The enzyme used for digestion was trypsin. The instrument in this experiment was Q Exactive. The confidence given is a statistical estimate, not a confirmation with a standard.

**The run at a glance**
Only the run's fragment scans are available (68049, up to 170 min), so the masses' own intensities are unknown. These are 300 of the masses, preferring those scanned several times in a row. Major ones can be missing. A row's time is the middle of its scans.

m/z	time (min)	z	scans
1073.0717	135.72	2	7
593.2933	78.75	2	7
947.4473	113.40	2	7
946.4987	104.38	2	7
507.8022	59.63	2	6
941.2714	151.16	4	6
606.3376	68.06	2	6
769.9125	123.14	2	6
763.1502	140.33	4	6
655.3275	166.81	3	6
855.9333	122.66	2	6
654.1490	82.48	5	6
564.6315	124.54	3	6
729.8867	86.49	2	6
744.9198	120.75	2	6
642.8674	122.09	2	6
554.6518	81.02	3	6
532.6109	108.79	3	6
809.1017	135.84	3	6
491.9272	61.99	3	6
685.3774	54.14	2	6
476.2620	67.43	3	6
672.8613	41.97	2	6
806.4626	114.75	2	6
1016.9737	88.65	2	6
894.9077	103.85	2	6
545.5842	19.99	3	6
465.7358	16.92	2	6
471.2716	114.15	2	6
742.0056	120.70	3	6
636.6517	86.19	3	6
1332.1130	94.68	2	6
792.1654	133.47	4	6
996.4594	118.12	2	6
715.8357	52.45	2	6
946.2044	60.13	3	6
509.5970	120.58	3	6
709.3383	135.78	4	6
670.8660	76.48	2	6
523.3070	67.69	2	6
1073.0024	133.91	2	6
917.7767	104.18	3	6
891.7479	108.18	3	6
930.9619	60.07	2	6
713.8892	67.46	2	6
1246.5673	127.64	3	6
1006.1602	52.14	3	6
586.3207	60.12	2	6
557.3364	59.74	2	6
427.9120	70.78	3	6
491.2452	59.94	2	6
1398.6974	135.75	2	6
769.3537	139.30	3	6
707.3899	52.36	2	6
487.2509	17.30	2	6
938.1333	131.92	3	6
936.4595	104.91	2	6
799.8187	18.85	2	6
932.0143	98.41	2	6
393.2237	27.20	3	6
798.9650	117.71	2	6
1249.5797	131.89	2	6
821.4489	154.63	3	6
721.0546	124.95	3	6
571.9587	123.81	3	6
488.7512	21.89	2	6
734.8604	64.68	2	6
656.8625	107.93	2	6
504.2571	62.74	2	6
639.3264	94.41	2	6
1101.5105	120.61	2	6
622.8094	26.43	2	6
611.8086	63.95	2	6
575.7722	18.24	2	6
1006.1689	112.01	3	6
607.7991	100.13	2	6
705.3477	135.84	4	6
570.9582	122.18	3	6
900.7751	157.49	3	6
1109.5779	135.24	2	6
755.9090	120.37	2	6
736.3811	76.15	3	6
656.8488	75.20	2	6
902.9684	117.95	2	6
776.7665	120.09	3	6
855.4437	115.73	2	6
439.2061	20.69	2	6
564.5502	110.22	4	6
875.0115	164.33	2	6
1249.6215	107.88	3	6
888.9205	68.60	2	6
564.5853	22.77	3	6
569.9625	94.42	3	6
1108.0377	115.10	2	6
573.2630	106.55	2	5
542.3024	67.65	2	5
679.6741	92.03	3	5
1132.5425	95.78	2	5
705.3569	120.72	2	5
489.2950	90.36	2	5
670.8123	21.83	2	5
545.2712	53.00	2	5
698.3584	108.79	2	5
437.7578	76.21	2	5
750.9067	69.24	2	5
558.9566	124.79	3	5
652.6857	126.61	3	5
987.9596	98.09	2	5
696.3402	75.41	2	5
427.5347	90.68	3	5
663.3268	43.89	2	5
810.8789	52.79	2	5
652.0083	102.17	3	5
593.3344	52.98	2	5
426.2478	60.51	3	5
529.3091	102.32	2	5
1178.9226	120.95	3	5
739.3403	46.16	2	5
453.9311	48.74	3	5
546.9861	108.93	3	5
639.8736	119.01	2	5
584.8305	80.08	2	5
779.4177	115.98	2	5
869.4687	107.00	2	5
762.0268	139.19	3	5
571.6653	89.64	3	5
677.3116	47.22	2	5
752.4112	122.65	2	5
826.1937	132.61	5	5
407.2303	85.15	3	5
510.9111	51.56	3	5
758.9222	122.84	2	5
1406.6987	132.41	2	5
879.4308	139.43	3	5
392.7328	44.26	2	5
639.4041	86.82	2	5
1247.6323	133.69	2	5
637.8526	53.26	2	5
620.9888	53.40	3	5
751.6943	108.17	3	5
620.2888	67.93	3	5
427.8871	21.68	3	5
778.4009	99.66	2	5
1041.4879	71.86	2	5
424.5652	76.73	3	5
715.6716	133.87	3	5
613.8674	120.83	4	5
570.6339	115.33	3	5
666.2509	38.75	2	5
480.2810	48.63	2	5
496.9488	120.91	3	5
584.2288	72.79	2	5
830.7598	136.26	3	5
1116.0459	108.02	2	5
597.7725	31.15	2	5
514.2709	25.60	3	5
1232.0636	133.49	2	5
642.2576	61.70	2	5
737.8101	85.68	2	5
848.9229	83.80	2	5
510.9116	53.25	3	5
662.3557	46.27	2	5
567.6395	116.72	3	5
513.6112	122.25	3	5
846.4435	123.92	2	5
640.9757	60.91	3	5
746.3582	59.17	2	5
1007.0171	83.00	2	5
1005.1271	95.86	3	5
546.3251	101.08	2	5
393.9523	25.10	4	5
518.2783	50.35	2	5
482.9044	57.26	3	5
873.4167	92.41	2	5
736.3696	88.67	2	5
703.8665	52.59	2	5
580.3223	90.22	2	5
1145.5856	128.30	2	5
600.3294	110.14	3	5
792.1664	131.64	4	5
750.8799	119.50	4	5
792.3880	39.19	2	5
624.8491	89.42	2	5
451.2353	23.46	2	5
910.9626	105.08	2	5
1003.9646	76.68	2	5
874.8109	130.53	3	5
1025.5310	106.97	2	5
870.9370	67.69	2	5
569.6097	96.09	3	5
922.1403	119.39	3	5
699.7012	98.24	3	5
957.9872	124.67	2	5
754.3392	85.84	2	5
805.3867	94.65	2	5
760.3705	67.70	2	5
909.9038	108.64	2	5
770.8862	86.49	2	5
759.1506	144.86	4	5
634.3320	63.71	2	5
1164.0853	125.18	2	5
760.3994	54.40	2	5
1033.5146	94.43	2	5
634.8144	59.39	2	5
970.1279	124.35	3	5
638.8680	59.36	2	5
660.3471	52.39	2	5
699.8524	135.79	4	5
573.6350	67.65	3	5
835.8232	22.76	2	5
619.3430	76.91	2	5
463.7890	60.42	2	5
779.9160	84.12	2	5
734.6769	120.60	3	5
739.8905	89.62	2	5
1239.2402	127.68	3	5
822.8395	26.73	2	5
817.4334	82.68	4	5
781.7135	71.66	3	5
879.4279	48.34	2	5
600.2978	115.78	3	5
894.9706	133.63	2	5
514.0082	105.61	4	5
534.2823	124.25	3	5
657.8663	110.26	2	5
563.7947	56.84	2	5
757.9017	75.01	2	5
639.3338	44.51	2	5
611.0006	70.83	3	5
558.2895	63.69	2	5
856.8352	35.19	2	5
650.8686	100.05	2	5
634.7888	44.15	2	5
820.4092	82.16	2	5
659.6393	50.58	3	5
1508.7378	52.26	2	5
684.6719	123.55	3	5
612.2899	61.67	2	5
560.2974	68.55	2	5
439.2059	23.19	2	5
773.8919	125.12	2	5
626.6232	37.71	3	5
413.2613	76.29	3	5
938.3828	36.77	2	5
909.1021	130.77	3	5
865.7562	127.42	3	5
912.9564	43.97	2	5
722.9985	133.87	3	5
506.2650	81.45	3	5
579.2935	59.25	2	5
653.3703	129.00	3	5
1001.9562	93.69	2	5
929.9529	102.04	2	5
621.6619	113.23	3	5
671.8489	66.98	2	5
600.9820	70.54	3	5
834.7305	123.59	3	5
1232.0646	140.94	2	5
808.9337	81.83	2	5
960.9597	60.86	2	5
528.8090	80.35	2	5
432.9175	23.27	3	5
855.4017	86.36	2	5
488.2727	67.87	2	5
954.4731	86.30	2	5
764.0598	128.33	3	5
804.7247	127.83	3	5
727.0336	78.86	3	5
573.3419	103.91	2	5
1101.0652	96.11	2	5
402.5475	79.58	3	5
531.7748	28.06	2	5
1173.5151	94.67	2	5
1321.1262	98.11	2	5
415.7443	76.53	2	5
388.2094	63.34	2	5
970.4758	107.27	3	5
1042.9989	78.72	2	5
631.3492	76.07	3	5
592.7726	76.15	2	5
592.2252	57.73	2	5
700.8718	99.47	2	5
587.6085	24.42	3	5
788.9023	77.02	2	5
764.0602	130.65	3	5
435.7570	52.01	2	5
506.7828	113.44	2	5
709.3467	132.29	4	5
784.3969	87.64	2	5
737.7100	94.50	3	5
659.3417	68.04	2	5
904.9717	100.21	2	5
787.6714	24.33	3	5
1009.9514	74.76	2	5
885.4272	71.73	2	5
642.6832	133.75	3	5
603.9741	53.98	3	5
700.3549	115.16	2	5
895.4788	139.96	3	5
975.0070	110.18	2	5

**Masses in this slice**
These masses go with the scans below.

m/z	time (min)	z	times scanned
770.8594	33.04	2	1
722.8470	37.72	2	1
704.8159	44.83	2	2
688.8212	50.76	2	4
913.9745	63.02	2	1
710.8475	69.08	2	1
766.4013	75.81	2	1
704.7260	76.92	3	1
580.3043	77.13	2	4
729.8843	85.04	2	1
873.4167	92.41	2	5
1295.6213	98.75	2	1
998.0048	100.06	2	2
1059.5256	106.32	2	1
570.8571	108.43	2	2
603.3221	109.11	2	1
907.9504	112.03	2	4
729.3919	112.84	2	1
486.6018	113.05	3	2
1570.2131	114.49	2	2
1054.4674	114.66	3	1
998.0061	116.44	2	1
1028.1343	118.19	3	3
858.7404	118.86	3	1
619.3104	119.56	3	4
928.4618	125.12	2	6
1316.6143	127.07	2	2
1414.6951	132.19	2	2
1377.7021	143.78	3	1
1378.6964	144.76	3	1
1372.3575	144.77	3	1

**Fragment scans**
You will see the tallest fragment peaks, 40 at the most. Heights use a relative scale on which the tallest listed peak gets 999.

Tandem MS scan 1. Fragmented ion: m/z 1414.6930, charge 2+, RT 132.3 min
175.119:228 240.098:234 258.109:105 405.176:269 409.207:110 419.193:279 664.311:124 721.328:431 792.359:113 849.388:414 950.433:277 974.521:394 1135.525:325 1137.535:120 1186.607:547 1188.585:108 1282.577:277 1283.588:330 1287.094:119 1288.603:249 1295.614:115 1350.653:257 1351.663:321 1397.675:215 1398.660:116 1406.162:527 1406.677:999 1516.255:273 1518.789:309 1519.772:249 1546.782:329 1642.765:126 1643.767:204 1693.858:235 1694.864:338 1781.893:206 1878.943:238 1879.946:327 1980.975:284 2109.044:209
Likeliest peptide: AGPFGQLFRPDNFVFGQTGAGNNW(+31.99)AK - toss-up
Annotated peaks: y3-NH3 419.193, y5 664.311, y6 721.328, y7 792.359, y8 849.388, y9 950.433, b9 974.521, y11 1135.525, b11 1186.607, y12 1282.577, y12 isotope 1283.588, y24²⁺ 1350.653, p-NH3²⁺ 1406.162, a14 1518.789, b14 1546.782, y15 1642.765, y15 isotope 1643.767, b15 1693.858, b15 isotope 1694.864, b17 1878.943, b17 isotope 1879.946

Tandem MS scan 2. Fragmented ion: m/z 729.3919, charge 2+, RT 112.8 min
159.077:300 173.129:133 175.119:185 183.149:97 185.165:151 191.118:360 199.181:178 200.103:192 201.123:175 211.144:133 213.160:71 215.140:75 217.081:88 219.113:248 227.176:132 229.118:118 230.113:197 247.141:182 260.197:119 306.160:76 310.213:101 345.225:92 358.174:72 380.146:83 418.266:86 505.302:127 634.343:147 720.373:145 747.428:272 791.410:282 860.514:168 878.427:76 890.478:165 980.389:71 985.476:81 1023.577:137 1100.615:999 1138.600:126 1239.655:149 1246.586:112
Likeliest peptide: SAAQPLVAAITEMR - near certain
Annotated peaks: b2 159.077, y1 175.119, b3 230.113, y2 306.160, int. PLV 310.213, b4 358.174, y6 720.373, y7 791.410, y8 890.478, b11 1023.577, y10 1100.615

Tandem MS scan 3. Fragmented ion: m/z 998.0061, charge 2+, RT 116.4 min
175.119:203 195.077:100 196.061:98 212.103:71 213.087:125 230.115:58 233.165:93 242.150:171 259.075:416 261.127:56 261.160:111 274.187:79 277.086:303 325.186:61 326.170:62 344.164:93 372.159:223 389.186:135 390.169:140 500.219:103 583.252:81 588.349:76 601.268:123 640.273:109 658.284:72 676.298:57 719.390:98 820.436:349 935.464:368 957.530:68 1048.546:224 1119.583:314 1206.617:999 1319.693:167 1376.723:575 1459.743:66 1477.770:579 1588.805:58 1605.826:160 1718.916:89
Likeliest peptide: no reliable match

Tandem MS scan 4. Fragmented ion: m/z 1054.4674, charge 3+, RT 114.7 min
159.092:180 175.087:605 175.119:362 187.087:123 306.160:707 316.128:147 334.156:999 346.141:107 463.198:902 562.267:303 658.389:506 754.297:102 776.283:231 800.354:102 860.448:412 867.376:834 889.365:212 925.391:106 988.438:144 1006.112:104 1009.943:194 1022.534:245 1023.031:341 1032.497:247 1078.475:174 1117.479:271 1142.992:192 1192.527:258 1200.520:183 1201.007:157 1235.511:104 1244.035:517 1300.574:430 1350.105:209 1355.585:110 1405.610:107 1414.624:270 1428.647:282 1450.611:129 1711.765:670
Likeliest peptide: FWEVISDEHGIDPTGTYC(+57.02)GDSDLQLER with a sodium ion in place of a proton (+21.982 Da); the site is not settled - very likely
Annotated peaks: W immonium 159.092, y1 175.119, a2 306.160, int. WE 316.128, b2 334.156, b3 463.198, b4 562.267, y5 658.389, y7 860.448, b8-H2O 988.438, y18²⁺ 1009.943, y9 1032.497, y19²⁺ 1078.475, y20²⁺ 1142.992, y10 1192.527, y22-NH3²⁺ 1235.511, y23²⁺ 1300.574, y24²⁺ 1350.105, y11 1355.585, y25-H2O²⁺ 1405.610, y25²⁺ 1414.624, y15 1711.765

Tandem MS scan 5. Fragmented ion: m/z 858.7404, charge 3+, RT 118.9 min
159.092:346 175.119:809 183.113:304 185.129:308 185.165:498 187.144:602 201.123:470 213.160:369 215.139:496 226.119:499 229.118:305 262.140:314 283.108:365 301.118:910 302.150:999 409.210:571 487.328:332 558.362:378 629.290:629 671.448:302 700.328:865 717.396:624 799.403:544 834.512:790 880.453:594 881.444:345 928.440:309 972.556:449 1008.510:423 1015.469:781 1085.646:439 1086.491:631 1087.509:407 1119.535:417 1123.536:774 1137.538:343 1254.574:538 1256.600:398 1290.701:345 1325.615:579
Likeliest peptide: YGVEAASTANTALAMDQYSNDLLR - very likely
Annotated peaks: y1 175.119, b3-H2O 302.150, y7 880.453, y8 1008.510, y9 1123.536, y10 1254.574, y11 1325.615

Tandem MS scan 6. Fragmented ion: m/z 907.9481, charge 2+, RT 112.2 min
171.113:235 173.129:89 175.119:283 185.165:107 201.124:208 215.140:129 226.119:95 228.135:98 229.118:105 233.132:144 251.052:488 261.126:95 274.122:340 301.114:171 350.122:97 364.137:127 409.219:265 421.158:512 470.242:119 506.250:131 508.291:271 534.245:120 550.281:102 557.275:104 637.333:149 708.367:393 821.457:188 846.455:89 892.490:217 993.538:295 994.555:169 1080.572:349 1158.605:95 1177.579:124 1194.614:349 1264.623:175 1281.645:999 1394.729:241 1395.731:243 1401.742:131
Likeliest peptide: AVCM(+15.99)ISNSTAIAEVFSR - near certain
Annotated peaks: b2 171.113, int. IS-CO 173.129, y1 175.119, int. IS 201.124, int. EV 229.118, int. M(+15.99)I-CO 233.132, int. CM(+15.99) 251.052, int. M(+15.99)I 261.126, b3 274.122, int. VCM(+15.99) 350.122, int. CM(+15.99)I 364.137, y3 409.219, b4 421.158, b5-CH4SO 470.242, a5 506.250, y4 508.291, b5 534.245, b6-CH4SO 557.275, y5 637.333, y6 708.367, y7 821.457, y8 892.490, y9 993.538, y10 1080.572, y11-NH3 1177.579, y11 1194.614, y12-NH3 1264.623, y12 1281.645, y13 1394.729, y13 isotope 1395.731

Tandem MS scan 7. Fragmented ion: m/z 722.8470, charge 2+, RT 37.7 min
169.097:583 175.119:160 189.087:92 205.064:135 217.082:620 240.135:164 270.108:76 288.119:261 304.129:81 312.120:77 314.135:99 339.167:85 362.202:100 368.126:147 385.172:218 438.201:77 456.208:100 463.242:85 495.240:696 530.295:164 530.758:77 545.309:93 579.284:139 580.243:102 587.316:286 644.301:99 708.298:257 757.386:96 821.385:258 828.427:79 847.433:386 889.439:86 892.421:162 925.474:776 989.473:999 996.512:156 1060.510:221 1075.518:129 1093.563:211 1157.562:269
Likeliest peptide: TDAPAPAIQEM(+15.99)ER - near certain
Annotated peaks: int. AP 169.097, y1 175.119, a2 189.087, b2 217.082, int. APA 240.135, b3-H2O 270.108, b3 288.119, b4 385.172, b5-H2O 438.201, b5 456.208, y8-CH4SO²⁺ 463.242, y8²⁺ 495.240, y9²⁺ 530.758, y10²⁺ 579.284, y4 580.243, y5-CH4SO 644.301, y5 708.298, y6-CH4SO 757.386, y6 821.385, y7-CH4SO 828.427, b9-H2O 847.433, y7 892.421, y8-CH4SO 925.474, y8 989.473, y9-CH4SO 996.512, y9 1060.510, y10-CH4SO 1093.563, y10 1157.562

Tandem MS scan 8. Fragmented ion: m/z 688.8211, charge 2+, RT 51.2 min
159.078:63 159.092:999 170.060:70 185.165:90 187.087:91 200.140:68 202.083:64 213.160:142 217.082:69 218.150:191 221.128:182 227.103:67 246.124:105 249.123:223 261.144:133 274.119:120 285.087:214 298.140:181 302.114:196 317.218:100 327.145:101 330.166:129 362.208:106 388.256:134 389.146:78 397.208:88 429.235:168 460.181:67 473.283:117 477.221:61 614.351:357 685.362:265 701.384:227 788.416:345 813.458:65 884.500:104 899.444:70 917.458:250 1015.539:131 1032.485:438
Likeliest peptide: ASWDESSPEAVAK - near certain
Annotated peaks: b2 159.078, W immonium 159.092, y2-H2O 200.140, int. ES 217.082, y2 218.150, int. PE 227.103, int. SW-CO 246.124, int. SW 274.119, int. PEA 298.140, int. WD 302.114, y3 317.218, b3-H2O 327.145, y4 388.256, int. SWD 389.146, int. PEAV 397.208, b4 460.181, y6 614.351, y7 701.384, y8 788.416, y9-H2O 899.444, y9 917.458, y10 1032.485

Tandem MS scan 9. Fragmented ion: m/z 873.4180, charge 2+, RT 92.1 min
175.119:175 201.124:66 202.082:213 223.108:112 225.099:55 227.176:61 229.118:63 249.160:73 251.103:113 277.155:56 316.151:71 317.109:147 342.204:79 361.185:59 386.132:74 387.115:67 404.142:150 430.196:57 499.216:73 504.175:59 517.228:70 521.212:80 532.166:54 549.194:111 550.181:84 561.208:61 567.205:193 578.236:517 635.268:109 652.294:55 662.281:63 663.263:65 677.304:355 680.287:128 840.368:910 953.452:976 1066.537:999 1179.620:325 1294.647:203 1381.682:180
Likeliest peptide: YSNSQ(+0.98)VIIYVGC(+57.02)GER - very likely
Annotated peaks: y1 175.119, int. Q(+0.98)V-CO 201.124, int. SN 202.082, a2 223.108, int. II 227.176, int. Q(+0.98)V 229.118, int. IY-CO 249.160, b2 251.103, int. IY 277.155, int. SQ(+0.98)V 316.151, int. Q(+0.98)VI 342.204, y3 361.185, int. NSQ(+0.98)V 430.196, y4 521.212, y5-NH3 561.208, y5 578.236, a6 652.294, b6-H2O 662.281, b6-NH3 663.263, y6 677.304, b6 680.287, y7 840.368, y8 953.452, y9 1066.537, y11 1294.647, y12 1381.682

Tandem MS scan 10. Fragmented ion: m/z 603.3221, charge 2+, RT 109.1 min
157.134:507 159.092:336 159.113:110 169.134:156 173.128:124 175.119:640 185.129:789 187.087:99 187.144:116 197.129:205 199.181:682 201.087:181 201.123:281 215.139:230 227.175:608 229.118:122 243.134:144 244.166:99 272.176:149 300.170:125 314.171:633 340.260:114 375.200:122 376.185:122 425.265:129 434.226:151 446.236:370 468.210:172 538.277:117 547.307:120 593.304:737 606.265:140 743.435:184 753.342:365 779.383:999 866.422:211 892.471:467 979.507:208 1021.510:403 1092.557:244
Likeliest peptide: LAELWFAAER - near certain
Annotated peaks: a2 157.134, W immonium 159.092, y1 175.119, b2 185.129, int. AE 201.087, int. EL-CO 215.139, int. EL 243.134, int. LW-CO 272.176, int. LW 300.170, b3 314.171, y3 375.200, y4 446.236, y5 593.304, y6 779.383, y7 892.471, y8 1021.510, y9 1092.557

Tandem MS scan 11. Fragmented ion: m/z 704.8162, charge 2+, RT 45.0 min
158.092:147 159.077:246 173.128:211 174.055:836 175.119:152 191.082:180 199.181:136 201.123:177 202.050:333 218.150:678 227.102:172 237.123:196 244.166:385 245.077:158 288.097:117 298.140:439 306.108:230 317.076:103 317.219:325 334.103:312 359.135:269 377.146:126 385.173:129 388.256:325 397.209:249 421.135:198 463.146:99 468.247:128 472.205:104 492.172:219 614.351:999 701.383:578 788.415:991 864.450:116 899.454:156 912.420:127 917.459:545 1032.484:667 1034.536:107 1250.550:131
Compared with scan 8, the neutral mass is about 31.99 Da heavier. Shared peaks include that scan's y2, y3, y4, y6, y7, y8, y9 and y10. Moved by the same mass: scan 8's b4 to 492.172.
Likeliest peptide: ASW(+31.99)DESSPEAVAK - very likely
Annotated peaks: b2 159.077, y2-NH3 201.123, y2 218.150, int. PE 227.102, int. DE 245.077, int. SW(+31.99)-H2O 288.097, int. PEA 298.140, int. SW(+31.99) 306.108, y3 317.219, int. W(+31.99)D 334.103, b3-H2O 359.135, b3 377.146, int. SPEA 385.173, y4 388.256, int. PEAV 397.209, int. SW(+31.99)D 421.135, int. W(+31.99)DE 463.146, int. PEAVA 468.247, b4 492.172, y6 614.351, y7 701.383, y8 788.415, y9-H2O 899.454, y9 917.459, y10 1032.484, y11 1250.550

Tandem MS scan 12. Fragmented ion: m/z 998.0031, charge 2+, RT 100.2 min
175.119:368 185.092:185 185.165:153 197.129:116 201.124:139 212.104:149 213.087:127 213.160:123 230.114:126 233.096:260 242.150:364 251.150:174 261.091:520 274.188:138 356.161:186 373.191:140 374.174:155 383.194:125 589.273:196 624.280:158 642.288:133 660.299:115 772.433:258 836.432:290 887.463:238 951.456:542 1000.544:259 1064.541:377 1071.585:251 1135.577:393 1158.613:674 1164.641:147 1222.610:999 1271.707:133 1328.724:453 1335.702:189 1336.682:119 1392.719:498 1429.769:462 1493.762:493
Likeliest peptide: no confident match

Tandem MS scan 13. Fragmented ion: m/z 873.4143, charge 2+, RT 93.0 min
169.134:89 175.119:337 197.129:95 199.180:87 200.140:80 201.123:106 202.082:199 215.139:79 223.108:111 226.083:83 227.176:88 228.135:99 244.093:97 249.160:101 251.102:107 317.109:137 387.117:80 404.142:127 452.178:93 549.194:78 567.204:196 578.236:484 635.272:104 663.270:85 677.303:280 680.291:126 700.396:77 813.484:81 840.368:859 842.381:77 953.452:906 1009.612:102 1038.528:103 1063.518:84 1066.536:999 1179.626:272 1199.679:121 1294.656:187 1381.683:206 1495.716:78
Same precursor as scan 9. Recurring here: scan 9's y1, y5, y6, y7, y8, y9, y11 and y12.
Likeliest peptide: YSNSQ(+0.98)VIIYVGC(+57.02)GER - very likely
Annotated peaks: y1 175.119, int. II-CO 199.180, int. SN 202.082, a2 223.108, int. II 227.176, b2 251.102, b4 452.178, y5 578.236, b6-NH3 663.270, y6 677.303, b6 680.291, y7 840.368, y8 953.452, y9 1066.536, y11 1294.656, y12 1381.683, y13 1495.716

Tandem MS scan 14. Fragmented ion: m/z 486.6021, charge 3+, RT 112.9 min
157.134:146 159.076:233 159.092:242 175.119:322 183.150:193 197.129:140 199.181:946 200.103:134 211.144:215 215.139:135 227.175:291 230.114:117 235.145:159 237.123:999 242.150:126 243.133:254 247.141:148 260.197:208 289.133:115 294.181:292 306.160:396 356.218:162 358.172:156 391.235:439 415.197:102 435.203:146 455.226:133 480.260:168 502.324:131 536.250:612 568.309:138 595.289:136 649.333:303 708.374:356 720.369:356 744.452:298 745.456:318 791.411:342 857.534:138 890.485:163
Same neutral mass as scan 2, at another charge and at about the same time. The peaks in common include scan 2's b2, b3, b4, y1, y2, y6, y7 and y8.
Likeliest peptide: SAAQPLVAAITEMR - near certain
Annotated peaks: b2 159.076, y1 175.119, b3 230.114, int. VAA 242.150, y2-NH3 289.133, y2 306.160, b4 358.172, y3 435.203, b5 455.226, y4 536.250, b6 568.309, y5 649.333, y6 720.369, y7 791.411, y8 890.485

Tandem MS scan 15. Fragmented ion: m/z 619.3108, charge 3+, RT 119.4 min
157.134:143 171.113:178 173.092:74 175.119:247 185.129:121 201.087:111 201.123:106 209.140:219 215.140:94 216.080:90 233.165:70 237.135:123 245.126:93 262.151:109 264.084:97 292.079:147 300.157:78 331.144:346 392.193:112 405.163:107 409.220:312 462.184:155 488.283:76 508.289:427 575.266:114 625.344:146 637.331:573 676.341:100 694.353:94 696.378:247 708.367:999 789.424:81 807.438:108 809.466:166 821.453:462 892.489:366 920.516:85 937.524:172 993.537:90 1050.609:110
Against scan 6, the neutral mass is about 41.03 Da heavier. Recurring here: that scan's y1, y3, y4, y5, y6, y7, y8 and y9. Shifted by that mass: scan 6's b4 to 462.184, b5 to 575.266.
Likeliest peptide: AVC(+57.02)MISNSTAIAEVFSR - near certain
Annotated peaks: int. AI-CO 157.134, b2 171.113, int. TA 173.092, y1 175.119, int. AI 185.129, int. AE 201.087, int. IS 201.123, y2-NH3 245.126, y2 262.151, int. C(+57.02)M-CO 264.084, int. C(+57.02)M 292.079, int. AEV 300.157, b3 331.144, y3-NH3 392.193, int. C(+57.02)MI 405.163, y3 409.220, b4 462.184, y4 508.289, b5 575.266, y5 637.331, y6 708.367, y7 821.453, y8 892.489, y9 993.537

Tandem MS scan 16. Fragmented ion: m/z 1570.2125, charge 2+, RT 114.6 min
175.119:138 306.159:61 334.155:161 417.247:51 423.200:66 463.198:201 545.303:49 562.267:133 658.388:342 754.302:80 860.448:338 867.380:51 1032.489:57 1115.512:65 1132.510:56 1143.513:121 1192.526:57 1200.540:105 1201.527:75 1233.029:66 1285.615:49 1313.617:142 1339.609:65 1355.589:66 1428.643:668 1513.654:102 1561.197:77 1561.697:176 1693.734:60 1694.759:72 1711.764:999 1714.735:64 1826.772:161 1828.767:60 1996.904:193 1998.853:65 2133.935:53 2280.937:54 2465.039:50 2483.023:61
Compared with scan 4, the neutral mass is about 21.97 Da lighter. Shared peaks include that scan's b4, y1, y5, y7, y9, y10, y11 and y15.
Likeliest peptide: FWEVISDEHGIDPTGTYC(+57.02)GDSDLQLER - near certain
Annotated peaks: y1 175.119, a2 306.159, b2 334.155, y3 417.247, int. HGID 423.200, b3 463.198, y4 545.303, b4 562.267, y5 658.388, y7 860.448, y9 1032.489, a9 1115.512, b9 1143.513, y10 1192.526, b10 1200.540, y22²⁺ 1233.029, a11 1285.615, b11 1313.617, y11 1355.589, b12 1428.643, y13 1513.654, p-H2O²⁺ 1561.197, p-NH3²⁺ 1561.697, y15-H2O 1693.734, y15 1711.764, y16 1826.772, y18 1996.904, y19 2133.935, y22 2465.039

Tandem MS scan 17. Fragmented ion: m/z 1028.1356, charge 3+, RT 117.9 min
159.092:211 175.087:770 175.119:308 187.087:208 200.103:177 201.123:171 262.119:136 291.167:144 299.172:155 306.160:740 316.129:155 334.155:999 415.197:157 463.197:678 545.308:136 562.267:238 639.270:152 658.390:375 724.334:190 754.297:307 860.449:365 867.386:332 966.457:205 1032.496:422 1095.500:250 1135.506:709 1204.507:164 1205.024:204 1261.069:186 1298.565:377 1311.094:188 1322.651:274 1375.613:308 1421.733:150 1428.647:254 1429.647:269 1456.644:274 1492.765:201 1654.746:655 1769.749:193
Compared with scan 16, this peptide measures about 57.03 Da lighter. The peaks in common include that scan's b3, b4, b12, y1, y4, y5, y7 and y9. Moved by the same mass: that scan's y10 to 1135.506, y11 to 1298.565, y13 to 1456.644, y15 to 1654.746, y16 to 1769.749.
Likeliest peptide: FWEVISDEHGIDPTGTYCGDSDLQLER - near certain
Annotated peaks: W immonium 159.092, y1 175.119, int. IS 201.123, a2 306.160, int. WE 316.129, b2 334.155, int. WEV 415.197, b3 463.197, y4 545.308, b4 562.267, y5 658.390, y7 860.449, y9 1032.496, y10 1135.506, y22²⁺ 1204.507, y23²⁺ 1261.069, y11 1298.565, b12 1428.647, b12 isotope 1429.647, y13 1456.644, y15 1654.746, y16 1769.749

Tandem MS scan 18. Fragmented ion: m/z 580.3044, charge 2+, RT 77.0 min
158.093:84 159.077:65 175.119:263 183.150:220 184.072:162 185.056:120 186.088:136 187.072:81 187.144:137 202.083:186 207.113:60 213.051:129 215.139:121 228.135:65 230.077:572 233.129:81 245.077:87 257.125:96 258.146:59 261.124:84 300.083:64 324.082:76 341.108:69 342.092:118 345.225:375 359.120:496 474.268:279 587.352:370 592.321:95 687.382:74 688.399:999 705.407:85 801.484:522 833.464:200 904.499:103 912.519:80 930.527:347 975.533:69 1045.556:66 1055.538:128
Likeliest peptide: NDELTLEGIR - near certain
Annotated peaks: y1-NH3 158.093, int. EG-CO 159.077, y1 175.119, int. EG 187.072, int. LT-CO 187.144, a2 202.083, b2-NH3 213.051, int. LT 215.139, b2 230.077, int. DE 245.077, b3-H2O 341.108, b3-NH3 342.092, y3 345.225, b3 359.120, y4 474.268, y5 587.352, y6 688.399, y7 801.484, y8-H2O 912.519, y8 930.527, y9 1045.556

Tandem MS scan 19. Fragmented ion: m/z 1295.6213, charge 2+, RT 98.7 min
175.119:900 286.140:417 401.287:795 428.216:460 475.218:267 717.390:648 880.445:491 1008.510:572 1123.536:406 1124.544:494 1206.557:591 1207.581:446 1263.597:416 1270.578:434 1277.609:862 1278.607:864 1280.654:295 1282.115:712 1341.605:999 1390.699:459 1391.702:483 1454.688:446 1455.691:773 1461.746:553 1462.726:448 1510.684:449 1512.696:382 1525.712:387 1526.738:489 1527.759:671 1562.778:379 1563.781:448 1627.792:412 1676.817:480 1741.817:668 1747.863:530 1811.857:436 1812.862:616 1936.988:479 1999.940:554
Against scan 5, the neutral mass is about 16.03 Da heavier. Shared peaks include scan 5's y1, y7, y8 and y9. Shifted by that mass: scan 5's y10 to 1270.578.
Likeliest peptide: YGVEAASTANTALAM(+15.99)DQYSNDLLR - near certain
Annotated peaks: y1 175.119, int. GVE 286.140, y3 401.287, y6 717.390, y7 880.445, y8 1008.510, y9 1123.536, y9 isotope 1124.544, y10 1270.578, y11-CH4SO 1277.609, y11-CH4SO isotope 1278.607, y11 1341.605, y12-CH4SO 1390.699, y12-CH4SO isotope 1391.702, y12 1454.688, y12 isotope 1455.691, y13 1525.712, y14-CH4SO 1562.778, y14-CH4SO isotope 1563.781, y15-CH4SO 1676.817, y16-CH4SO 1747.863, y16 1811.857, y16 isotope 1812.862, y18 1999.940

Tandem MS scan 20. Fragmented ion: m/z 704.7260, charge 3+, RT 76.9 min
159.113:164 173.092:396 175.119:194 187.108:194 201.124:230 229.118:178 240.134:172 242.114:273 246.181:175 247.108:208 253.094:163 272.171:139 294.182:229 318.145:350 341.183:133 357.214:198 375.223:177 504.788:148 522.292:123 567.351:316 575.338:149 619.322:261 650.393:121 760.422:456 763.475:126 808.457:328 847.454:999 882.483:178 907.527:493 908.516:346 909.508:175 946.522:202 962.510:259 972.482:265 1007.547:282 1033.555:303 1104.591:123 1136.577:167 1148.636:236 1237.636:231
Likeliest peptide: KPVELPSGVTASVSGQTVEVK - near certain
Annotated peaks: int. SV-CO 159.113, int. TA 173.092, int. SV 187.108, int. VT 201.124, int. VE 229.118, int. PSG 242.114, y2 246.181, int. PSGV 341.183, y3-H2O 357.214, y3 375.223, b10²⁺ 504.788, b5 567.351, y5 575.338, y7 760.422, b8 808.457, y8 847.454, b9 907.527, y9 946.522, y10 1033.555, y11 1104.591, b12-H2O 1148.636

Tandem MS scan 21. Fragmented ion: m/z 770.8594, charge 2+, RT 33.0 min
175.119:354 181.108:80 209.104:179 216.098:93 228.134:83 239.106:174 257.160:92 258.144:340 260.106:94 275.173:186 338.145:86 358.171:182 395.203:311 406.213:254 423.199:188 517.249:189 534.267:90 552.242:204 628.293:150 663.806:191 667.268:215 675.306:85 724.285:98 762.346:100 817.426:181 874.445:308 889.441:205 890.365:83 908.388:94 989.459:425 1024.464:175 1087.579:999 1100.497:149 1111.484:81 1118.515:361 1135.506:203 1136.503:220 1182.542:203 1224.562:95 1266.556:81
Likeliest peptide: VDAHEDGPSVQMQK - near certain
Annotated peaks: int. AH-CO 181.108, int. AH 209.104, int. VQ 228.134, y2-H2O 257.160, a3 258.144, int. QM 260.106, y2 275.173, int. AHE 338.145, a4 395.203, y3 406.213, b4 423.199, y4-NH3 517.249, y4 534.267, b5 552.242, y11²⁺ 628.293, y12²⁺ 663.806, b6 667.268, b7 724.285, p-NH3²⁺ 762.346, y7 817.426, y8 874.445, b9-H2O 890.365, b9 908.388, y9 989.459, y10-H2O 1100.497, y10 1118.515, b11 1135.506, b11 isotope 1136.503, b12 1266.556

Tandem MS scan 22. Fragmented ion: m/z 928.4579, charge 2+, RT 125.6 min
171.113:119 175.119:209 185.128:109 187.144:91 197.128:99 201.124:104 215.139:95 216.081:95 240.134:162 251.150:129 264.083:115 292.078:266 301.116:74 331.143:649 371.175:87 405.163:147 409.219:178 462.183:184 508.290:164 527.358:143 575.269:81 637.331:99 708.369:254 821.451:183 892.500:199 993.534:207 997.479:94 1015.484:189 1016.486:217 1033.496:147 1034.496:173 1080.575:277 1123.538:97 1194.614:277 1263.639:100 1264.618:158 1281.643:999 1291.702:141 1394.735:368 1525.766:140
Same neutral mass as scan 15, in a different charge state, but 6 min later. The peaks in common include that scan's b5, y1, y3, y4, y5, y6, y7 and y9.
Likeliest peptide: AVC(+57.02)MISNSTAIAEVFSR - near certain
Annotated peaks: b2 171.113, y1 175.119, int. AI 185.128, int. IS 201.124, int. C(+57.02)M-CO 264.083, int. C(+57.02)M 292.078, b3 331.143, int. C(+57.02)MI 405.163, y3 409.219, b4 462.183, y4 508.290, b5 575.269, y5 637.331, y6 708.369, y7 821.451, y9 993.534, y10 1080.575, y11 1194.614, y12-H2O 1263.639, y12-NH3 1264.618, y12 1281.643, y13 1394.735, y14 1525.766

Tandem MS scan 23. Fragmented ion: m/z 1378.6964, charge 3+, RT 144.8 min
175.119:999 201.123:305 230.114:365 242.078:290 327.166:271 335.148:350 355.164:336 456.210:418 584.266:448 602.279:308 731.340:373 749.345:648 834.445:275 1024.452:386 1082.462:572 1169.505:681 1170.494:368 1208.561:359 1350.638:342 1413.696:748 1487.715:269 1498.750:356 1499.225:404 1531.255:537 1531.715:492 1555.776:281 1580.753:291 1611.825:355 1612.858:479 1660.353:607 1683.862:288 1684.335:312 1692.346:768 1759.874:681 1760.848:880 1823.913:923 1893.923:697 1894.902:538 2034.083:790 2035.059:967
Likeliest peptide: N(+0.98)GSITQFPILTM(+15.99)PNDDITHPVPDLTGYITEGQIFVDR picked at isotope +2 - toss-up
Annotated peaks: y1 175.119, b3-H2O 242.078, b4-H2O 355.164, b5-H2O 456.210, b6-H2O 584.266, b6 602.279, b7-H2O 731.340, b7 749.345, y7 834.445, y13 1498.750, y14 1611.825, y30-CH4SO²⁺ 1660.353, y30²⁺ 1692.346, y16 1823.913

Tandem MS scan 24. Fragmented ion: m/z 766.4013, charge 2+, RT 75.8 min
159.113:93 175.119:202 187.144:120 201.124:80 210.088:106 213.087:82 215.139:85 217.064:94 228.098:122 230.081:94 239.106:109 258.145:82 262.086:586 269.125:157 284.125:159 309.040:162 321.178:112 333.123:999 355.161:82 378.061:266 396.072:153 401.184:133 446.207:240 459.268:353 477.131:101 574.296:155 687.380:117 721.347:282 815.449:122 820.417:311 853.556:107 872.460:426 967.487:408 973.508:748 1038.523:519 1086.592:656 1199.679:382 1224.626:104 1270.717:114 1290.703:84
Likeliest peptide: M(+15.99)NALLTGQIDAVNR - near certain
Annotated peaks: y1 175.119, int. LT-CO 187.144, int. LT 215.139, b2 262.086, b3-CH4SO 269.125, b3 333.123, b4 446.207, y4 459.268, y5 574.296, y6 687.380, y8 872.460, y9 973.508, y10 1086.592, y11 1199.679, y12 1270.717

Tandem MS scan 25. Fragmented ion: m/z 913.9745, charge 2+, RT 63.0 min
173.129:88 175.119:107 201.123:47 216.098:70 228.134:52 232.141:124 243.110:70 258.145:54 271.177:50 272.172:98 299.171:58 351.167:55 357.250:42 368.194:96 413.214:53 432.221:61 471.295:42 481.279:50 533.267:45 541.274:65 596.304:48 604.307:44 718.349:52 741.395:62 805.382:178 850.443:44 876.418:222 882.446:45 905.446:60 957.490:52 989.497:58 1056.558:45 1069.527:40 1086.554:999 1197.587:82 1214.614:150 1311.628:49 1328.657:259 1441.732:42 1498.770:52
Likeliest peptide: SIGAGLNQPIASNATAEGR - near certain
Annotated peaks: a2 173.129, y1 175.119, b2 201.123, int. LN 228.134, y2 232.141, int. NQ 243.110, b3 258.145, int. IGAG 299.171, b5-H2O 368.194, int. GLNQ 413.214, y4 432.221, b6-H2O 481.279, y5 533.267, b7-NH3 596.304, y6 604.307, y7 718.349, b8 741.395, y8 805.382, y9 876.418, y10 989.497, y11-NH3 1069.527, y11 1086.554, y12-NH3 1197.587, y12 1214.614, y13-NH3 1311.628, y13 1328.657, y14 1441.732, y15 1498.770

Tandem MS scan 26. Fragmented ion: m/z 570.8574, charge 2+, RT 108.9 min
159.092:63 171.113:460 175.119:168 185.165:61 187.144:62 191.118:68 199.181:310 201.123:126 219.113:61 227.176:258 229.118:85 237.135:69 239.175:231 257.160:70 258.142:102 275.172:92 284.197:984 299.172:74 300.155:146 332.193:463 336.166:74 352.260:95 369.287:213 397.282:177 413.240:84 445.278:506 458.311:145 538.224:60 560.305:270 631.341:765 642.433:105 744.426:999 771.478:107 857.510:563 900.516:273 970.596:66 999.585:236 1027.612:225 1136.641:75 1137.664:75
Likeliest peptide: LGLLLADIGQK - near certain
Annotated peaks: b2 171.113, int. LL-CO 199.181, int. DI-CO 201.123, int. LL 227.176, int. DI 229.118, y2-H2O 257.160, y2-NH3 258.142, y2 275.172, b3 284.197, int. IGQ 299.172, int. LAD 300.155, y3 332.193, a4 369.287, b4 397.282, int. LLAD 413.240, y4 445.278, y5 560.305, y6 631.341, y7 744.426, y8 857.510, y9 970.596, y10 1027.612

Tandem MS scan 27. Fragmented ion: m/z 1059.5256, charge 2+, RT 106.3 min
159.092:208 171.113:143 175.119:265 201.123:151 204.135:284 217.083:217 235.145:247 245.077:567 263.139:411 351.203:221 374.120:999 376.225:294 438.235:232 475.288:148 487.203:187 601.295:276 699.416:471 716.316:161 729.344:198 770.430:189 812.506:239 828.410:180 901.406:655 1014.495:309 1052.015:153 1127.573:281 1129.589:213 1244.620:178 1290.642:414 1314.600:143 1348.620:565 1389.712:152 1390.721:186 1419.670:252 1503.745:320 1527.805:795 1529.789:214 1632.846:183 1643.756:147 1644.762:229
Likeliest peptide: YVLVSHAPDSDSWWNTIK - very likely
Annotated peaks: W immonium 159.092, a2 235.145, b2 263.139, b3 376.225, b4 475.288, b13²⁺ 729.344, b7 770.430, y11 1348.620, y12 1419.670, b14 1643.756, b14 isotope 1644.762

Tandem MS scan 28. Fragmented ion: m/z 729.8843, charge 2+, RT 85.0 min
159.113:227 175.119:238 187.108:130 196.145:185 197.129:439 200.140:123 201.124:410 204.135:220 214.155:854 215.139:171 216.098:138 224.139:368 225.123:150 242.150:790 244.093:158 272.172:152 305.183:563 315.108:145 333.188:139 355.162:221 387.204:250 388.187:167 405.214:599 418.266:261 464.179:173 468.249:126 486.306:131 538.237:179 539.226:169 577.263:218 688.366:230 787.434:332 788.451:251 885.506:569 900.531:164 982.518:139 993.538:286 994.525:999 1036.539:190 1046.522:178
Likeliest peptide: SVENQIVSDTIPR picked at isotope +1 - toss-up / SVEN(+0.98)QIVSDTIPR - long shot / SVENQ(+0.98)IVSDTIPR - long shot
Annotated peaks (top candidate): a2 159.113, y1 175.119, b2 187.108, y2 272.172, y4 486.306, y6 688.366, y7 787.434, y8 900.531

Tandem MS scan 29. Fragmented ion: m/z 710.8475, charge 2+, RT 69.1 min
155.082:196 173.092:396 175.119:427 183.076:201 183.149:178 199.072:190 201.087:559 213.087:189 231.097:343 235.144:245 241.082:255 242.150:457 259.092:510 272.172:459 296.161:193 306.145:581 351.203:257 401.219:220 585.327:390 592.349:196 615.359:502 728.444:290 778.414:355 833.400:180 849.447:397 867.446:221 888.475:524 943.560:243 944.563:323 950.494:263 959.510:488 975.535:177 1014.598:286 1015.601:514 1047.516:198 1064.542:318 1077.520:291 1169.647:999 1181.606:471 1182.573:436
Likeliest peptide: QEVNTAADLQGFK - very likely
Annotated peaks: b2-NH3 241.082, y3 351.203, y5 592.349, y7 778.414, y8 849.447, y9 950.494, y10-NH3 1047.516, y10 1064.542

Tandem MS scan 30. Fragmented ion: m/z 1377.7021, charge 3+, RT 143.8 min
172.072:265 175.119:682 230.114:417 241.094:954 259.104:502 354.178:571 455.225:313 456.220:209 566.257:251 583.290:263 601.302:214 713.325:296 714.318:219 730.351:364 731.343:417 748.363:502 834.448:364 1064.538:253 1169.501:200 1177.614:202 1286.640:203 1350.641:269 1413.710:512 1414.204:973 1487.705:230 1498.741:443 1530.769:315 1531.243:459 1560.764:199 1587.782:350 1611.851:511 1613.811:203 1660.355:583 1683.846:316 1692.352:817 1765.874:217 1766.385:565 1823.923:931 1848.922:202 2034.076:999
Likeliest peptide: NGSITQFPILTM(+15.99)PNDDITHPVPDLTGYITEGQIFVDR - very likely
Annotated peaks: b2 172.072, y1 175.119, int. TQ 230.114, b3-H2O 241.094, b3 259.104, b4-H2O 354.178, b5-H2O 455.225, b6-H2O 583.290, b6 601.302, b7-H2O 730.351, b7-NH3 731.343, b7 748.363, y7 834.448, y9 1064.538, y10 1177.614, y13 1498.741, b14 1530.769, y14 1611.851, y30-CH4SO²⁺ 1660.355, y30-NH3²⁺ 1683.846, y30²⁺ 1692.352, y31²⁺ 1765.874, y31²⁺ isotope 1766.385, y16 1823.923

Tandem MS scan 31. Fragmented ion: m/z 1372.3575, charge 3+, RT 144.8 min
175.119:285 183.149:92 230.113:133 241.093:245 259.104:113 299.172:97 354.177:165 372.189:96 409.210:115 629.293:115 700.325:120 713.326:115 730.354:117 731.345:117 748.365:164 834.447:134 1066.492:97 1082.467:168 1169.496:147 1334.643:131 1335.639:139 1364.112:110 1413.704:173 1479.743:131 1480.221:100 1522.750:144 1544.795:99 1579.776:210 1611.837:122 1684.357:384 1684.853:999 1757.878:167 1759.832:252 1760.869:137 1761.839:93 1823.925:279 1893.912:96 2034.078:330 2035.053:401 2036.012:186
Compared with scan 30, the neutral mass is about 16.03 Da lighter. Recurring here: scan 30's b3, b7, y1, y7, y14 and y16. Shifted by that mass, divided by the ion's charge: that scan's y30²⁺ to 1684.357, y31²⁺ to 1757.878.
Likeliest peptide: NGSITQFPILTMPNDDITHPVPDLTGYITEGQIFVDR - very likely
Annotated peaks: y1 175.119, b3-H2O 241.093, b3 259.104, int. GQI 299.172, b4-H2O 354.177, b4 372.189, y7-NH3²⁺ 409.210, b7-H2O 730.354, b7-NH3 731.345, b7 748.365, y7 834.447, y27²⁺ 1522.750, y14 1611.837, y30²⁺ 1684.357, y30²⁺ isotope 1684.853, y31²⁺ 1757.878, y16 1823.925

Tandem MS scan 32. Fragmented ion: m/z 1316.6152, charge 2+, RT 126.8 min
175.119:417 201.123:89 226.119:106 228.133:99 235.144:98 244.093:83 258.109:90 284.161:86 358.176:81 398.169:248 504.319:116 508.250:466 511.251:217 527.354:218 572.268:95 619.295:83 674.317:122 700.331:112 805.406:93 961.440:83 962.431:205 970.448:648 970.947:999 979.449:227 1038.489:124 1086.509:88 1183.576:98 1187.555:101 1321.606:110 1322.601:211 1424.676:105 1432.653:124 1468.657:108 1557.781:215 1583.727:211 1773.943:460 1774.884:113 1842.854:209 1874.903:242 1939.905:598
Likeliest peptide: LGTEGAYPPYNFINDAGEVDGFER picked at isotope +1 - very likely
Annotated peaks: y1 175.119, int. IN 228.133, int. DAG 244.093, int. EGA 258.109, int. YPP 358.176, y4 508.250, b6-H2O 511.251, b7-H2O 674.317, y9-H2O 961.440, y9-NH3 962.431, y17²⁺ 970.448, y17²⁺ isotope 970.947, y9 979.449, y12 1321.606, y12 isotope 1322.601, y13 1468.657, y16 1842.854, y17 1939.905

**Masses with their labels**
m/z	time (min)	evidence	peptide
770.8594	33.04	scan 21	VDAHEDGPSVQMQK
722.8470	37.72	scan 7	TDAPAPAIQEM(+15.99)ER
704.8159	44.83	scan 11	ASW(+31.99)DESSPEAVAK
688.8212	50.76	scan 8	ASWDESSPEAVAK
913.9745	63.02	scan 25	SIGAGLNQPIASNATAEGR
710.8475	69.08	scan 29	QEVNTAADLQGFK
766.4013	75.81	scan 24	M(+15.99)NALLTGQIDAVNR
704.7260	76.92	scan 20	KPVELPSGVTASVSGQTVEVK
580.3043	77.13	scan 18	NDELTLEGIR
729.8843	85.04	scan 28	SVENQIVSDTIPR picked at isotope +1 (modification uncertain)
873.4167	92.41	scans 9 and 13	YSNSQ(+0.98)VIIYVGC(+57.02)GER
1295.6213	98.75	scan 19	YGVEAASTANTALAM(+15.99)DQYSNDLLR
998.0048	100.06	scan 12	no label
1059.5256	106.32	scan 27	YVLVSHAPDSDSWWNTIK
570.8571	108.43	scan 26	LGLLLADIGQK
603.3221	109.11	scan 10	LAELWFAAER
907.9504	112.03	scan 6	AVCM(+15.99)ISNSTAIAEVFSR
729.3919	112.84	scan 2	SAAQPLVAAITEMR
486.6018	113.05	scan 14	SAAQPLVAAITEMR
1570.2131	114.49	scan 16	FWEVISDEHGIDPTGTYC(+57.02)GDSDLQLER
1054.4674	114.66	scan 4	FWEVISDEHGIDPTGTYC(+57.02)GDSDLQLER and a sodium ion in place of a proton (+21.982 Da), position not fixed by the fragments
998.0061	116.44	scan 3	no label
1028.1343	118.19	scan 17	FWEVISDEHGIDPTGTYCGDSDLQLER
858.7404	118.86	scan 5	YGVEAASTANTALAMDQYSNDLLR
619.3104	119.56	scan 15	AVC(+57.02)MISNSTAIAEVFSR
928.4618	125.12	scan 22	AVC(+57.02)MISNSTAIAEVFSR
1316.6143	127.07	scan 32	LGTEGAYPPYNFINDAGEVDGFER picked at isotope +1
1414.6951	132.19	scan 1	AGPFGQLFRPDNFVFGQTGAGNNW(+31.99)AK (only a guess)
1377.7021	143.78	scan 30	NGSITQFPILTM(+15.99)PNDDITHPVPDLTGYITEGQIFVDR
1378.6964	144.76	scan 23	N(+0.98)GSITQFPILTM(+15.99)PNDDITHPVPDLTGYITEGQIFVDR picked at isotope +2 (uncertain)
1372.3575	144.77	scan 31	NGSITQFPILTMPNDDITHPVPDLTGYITEGQIFVDR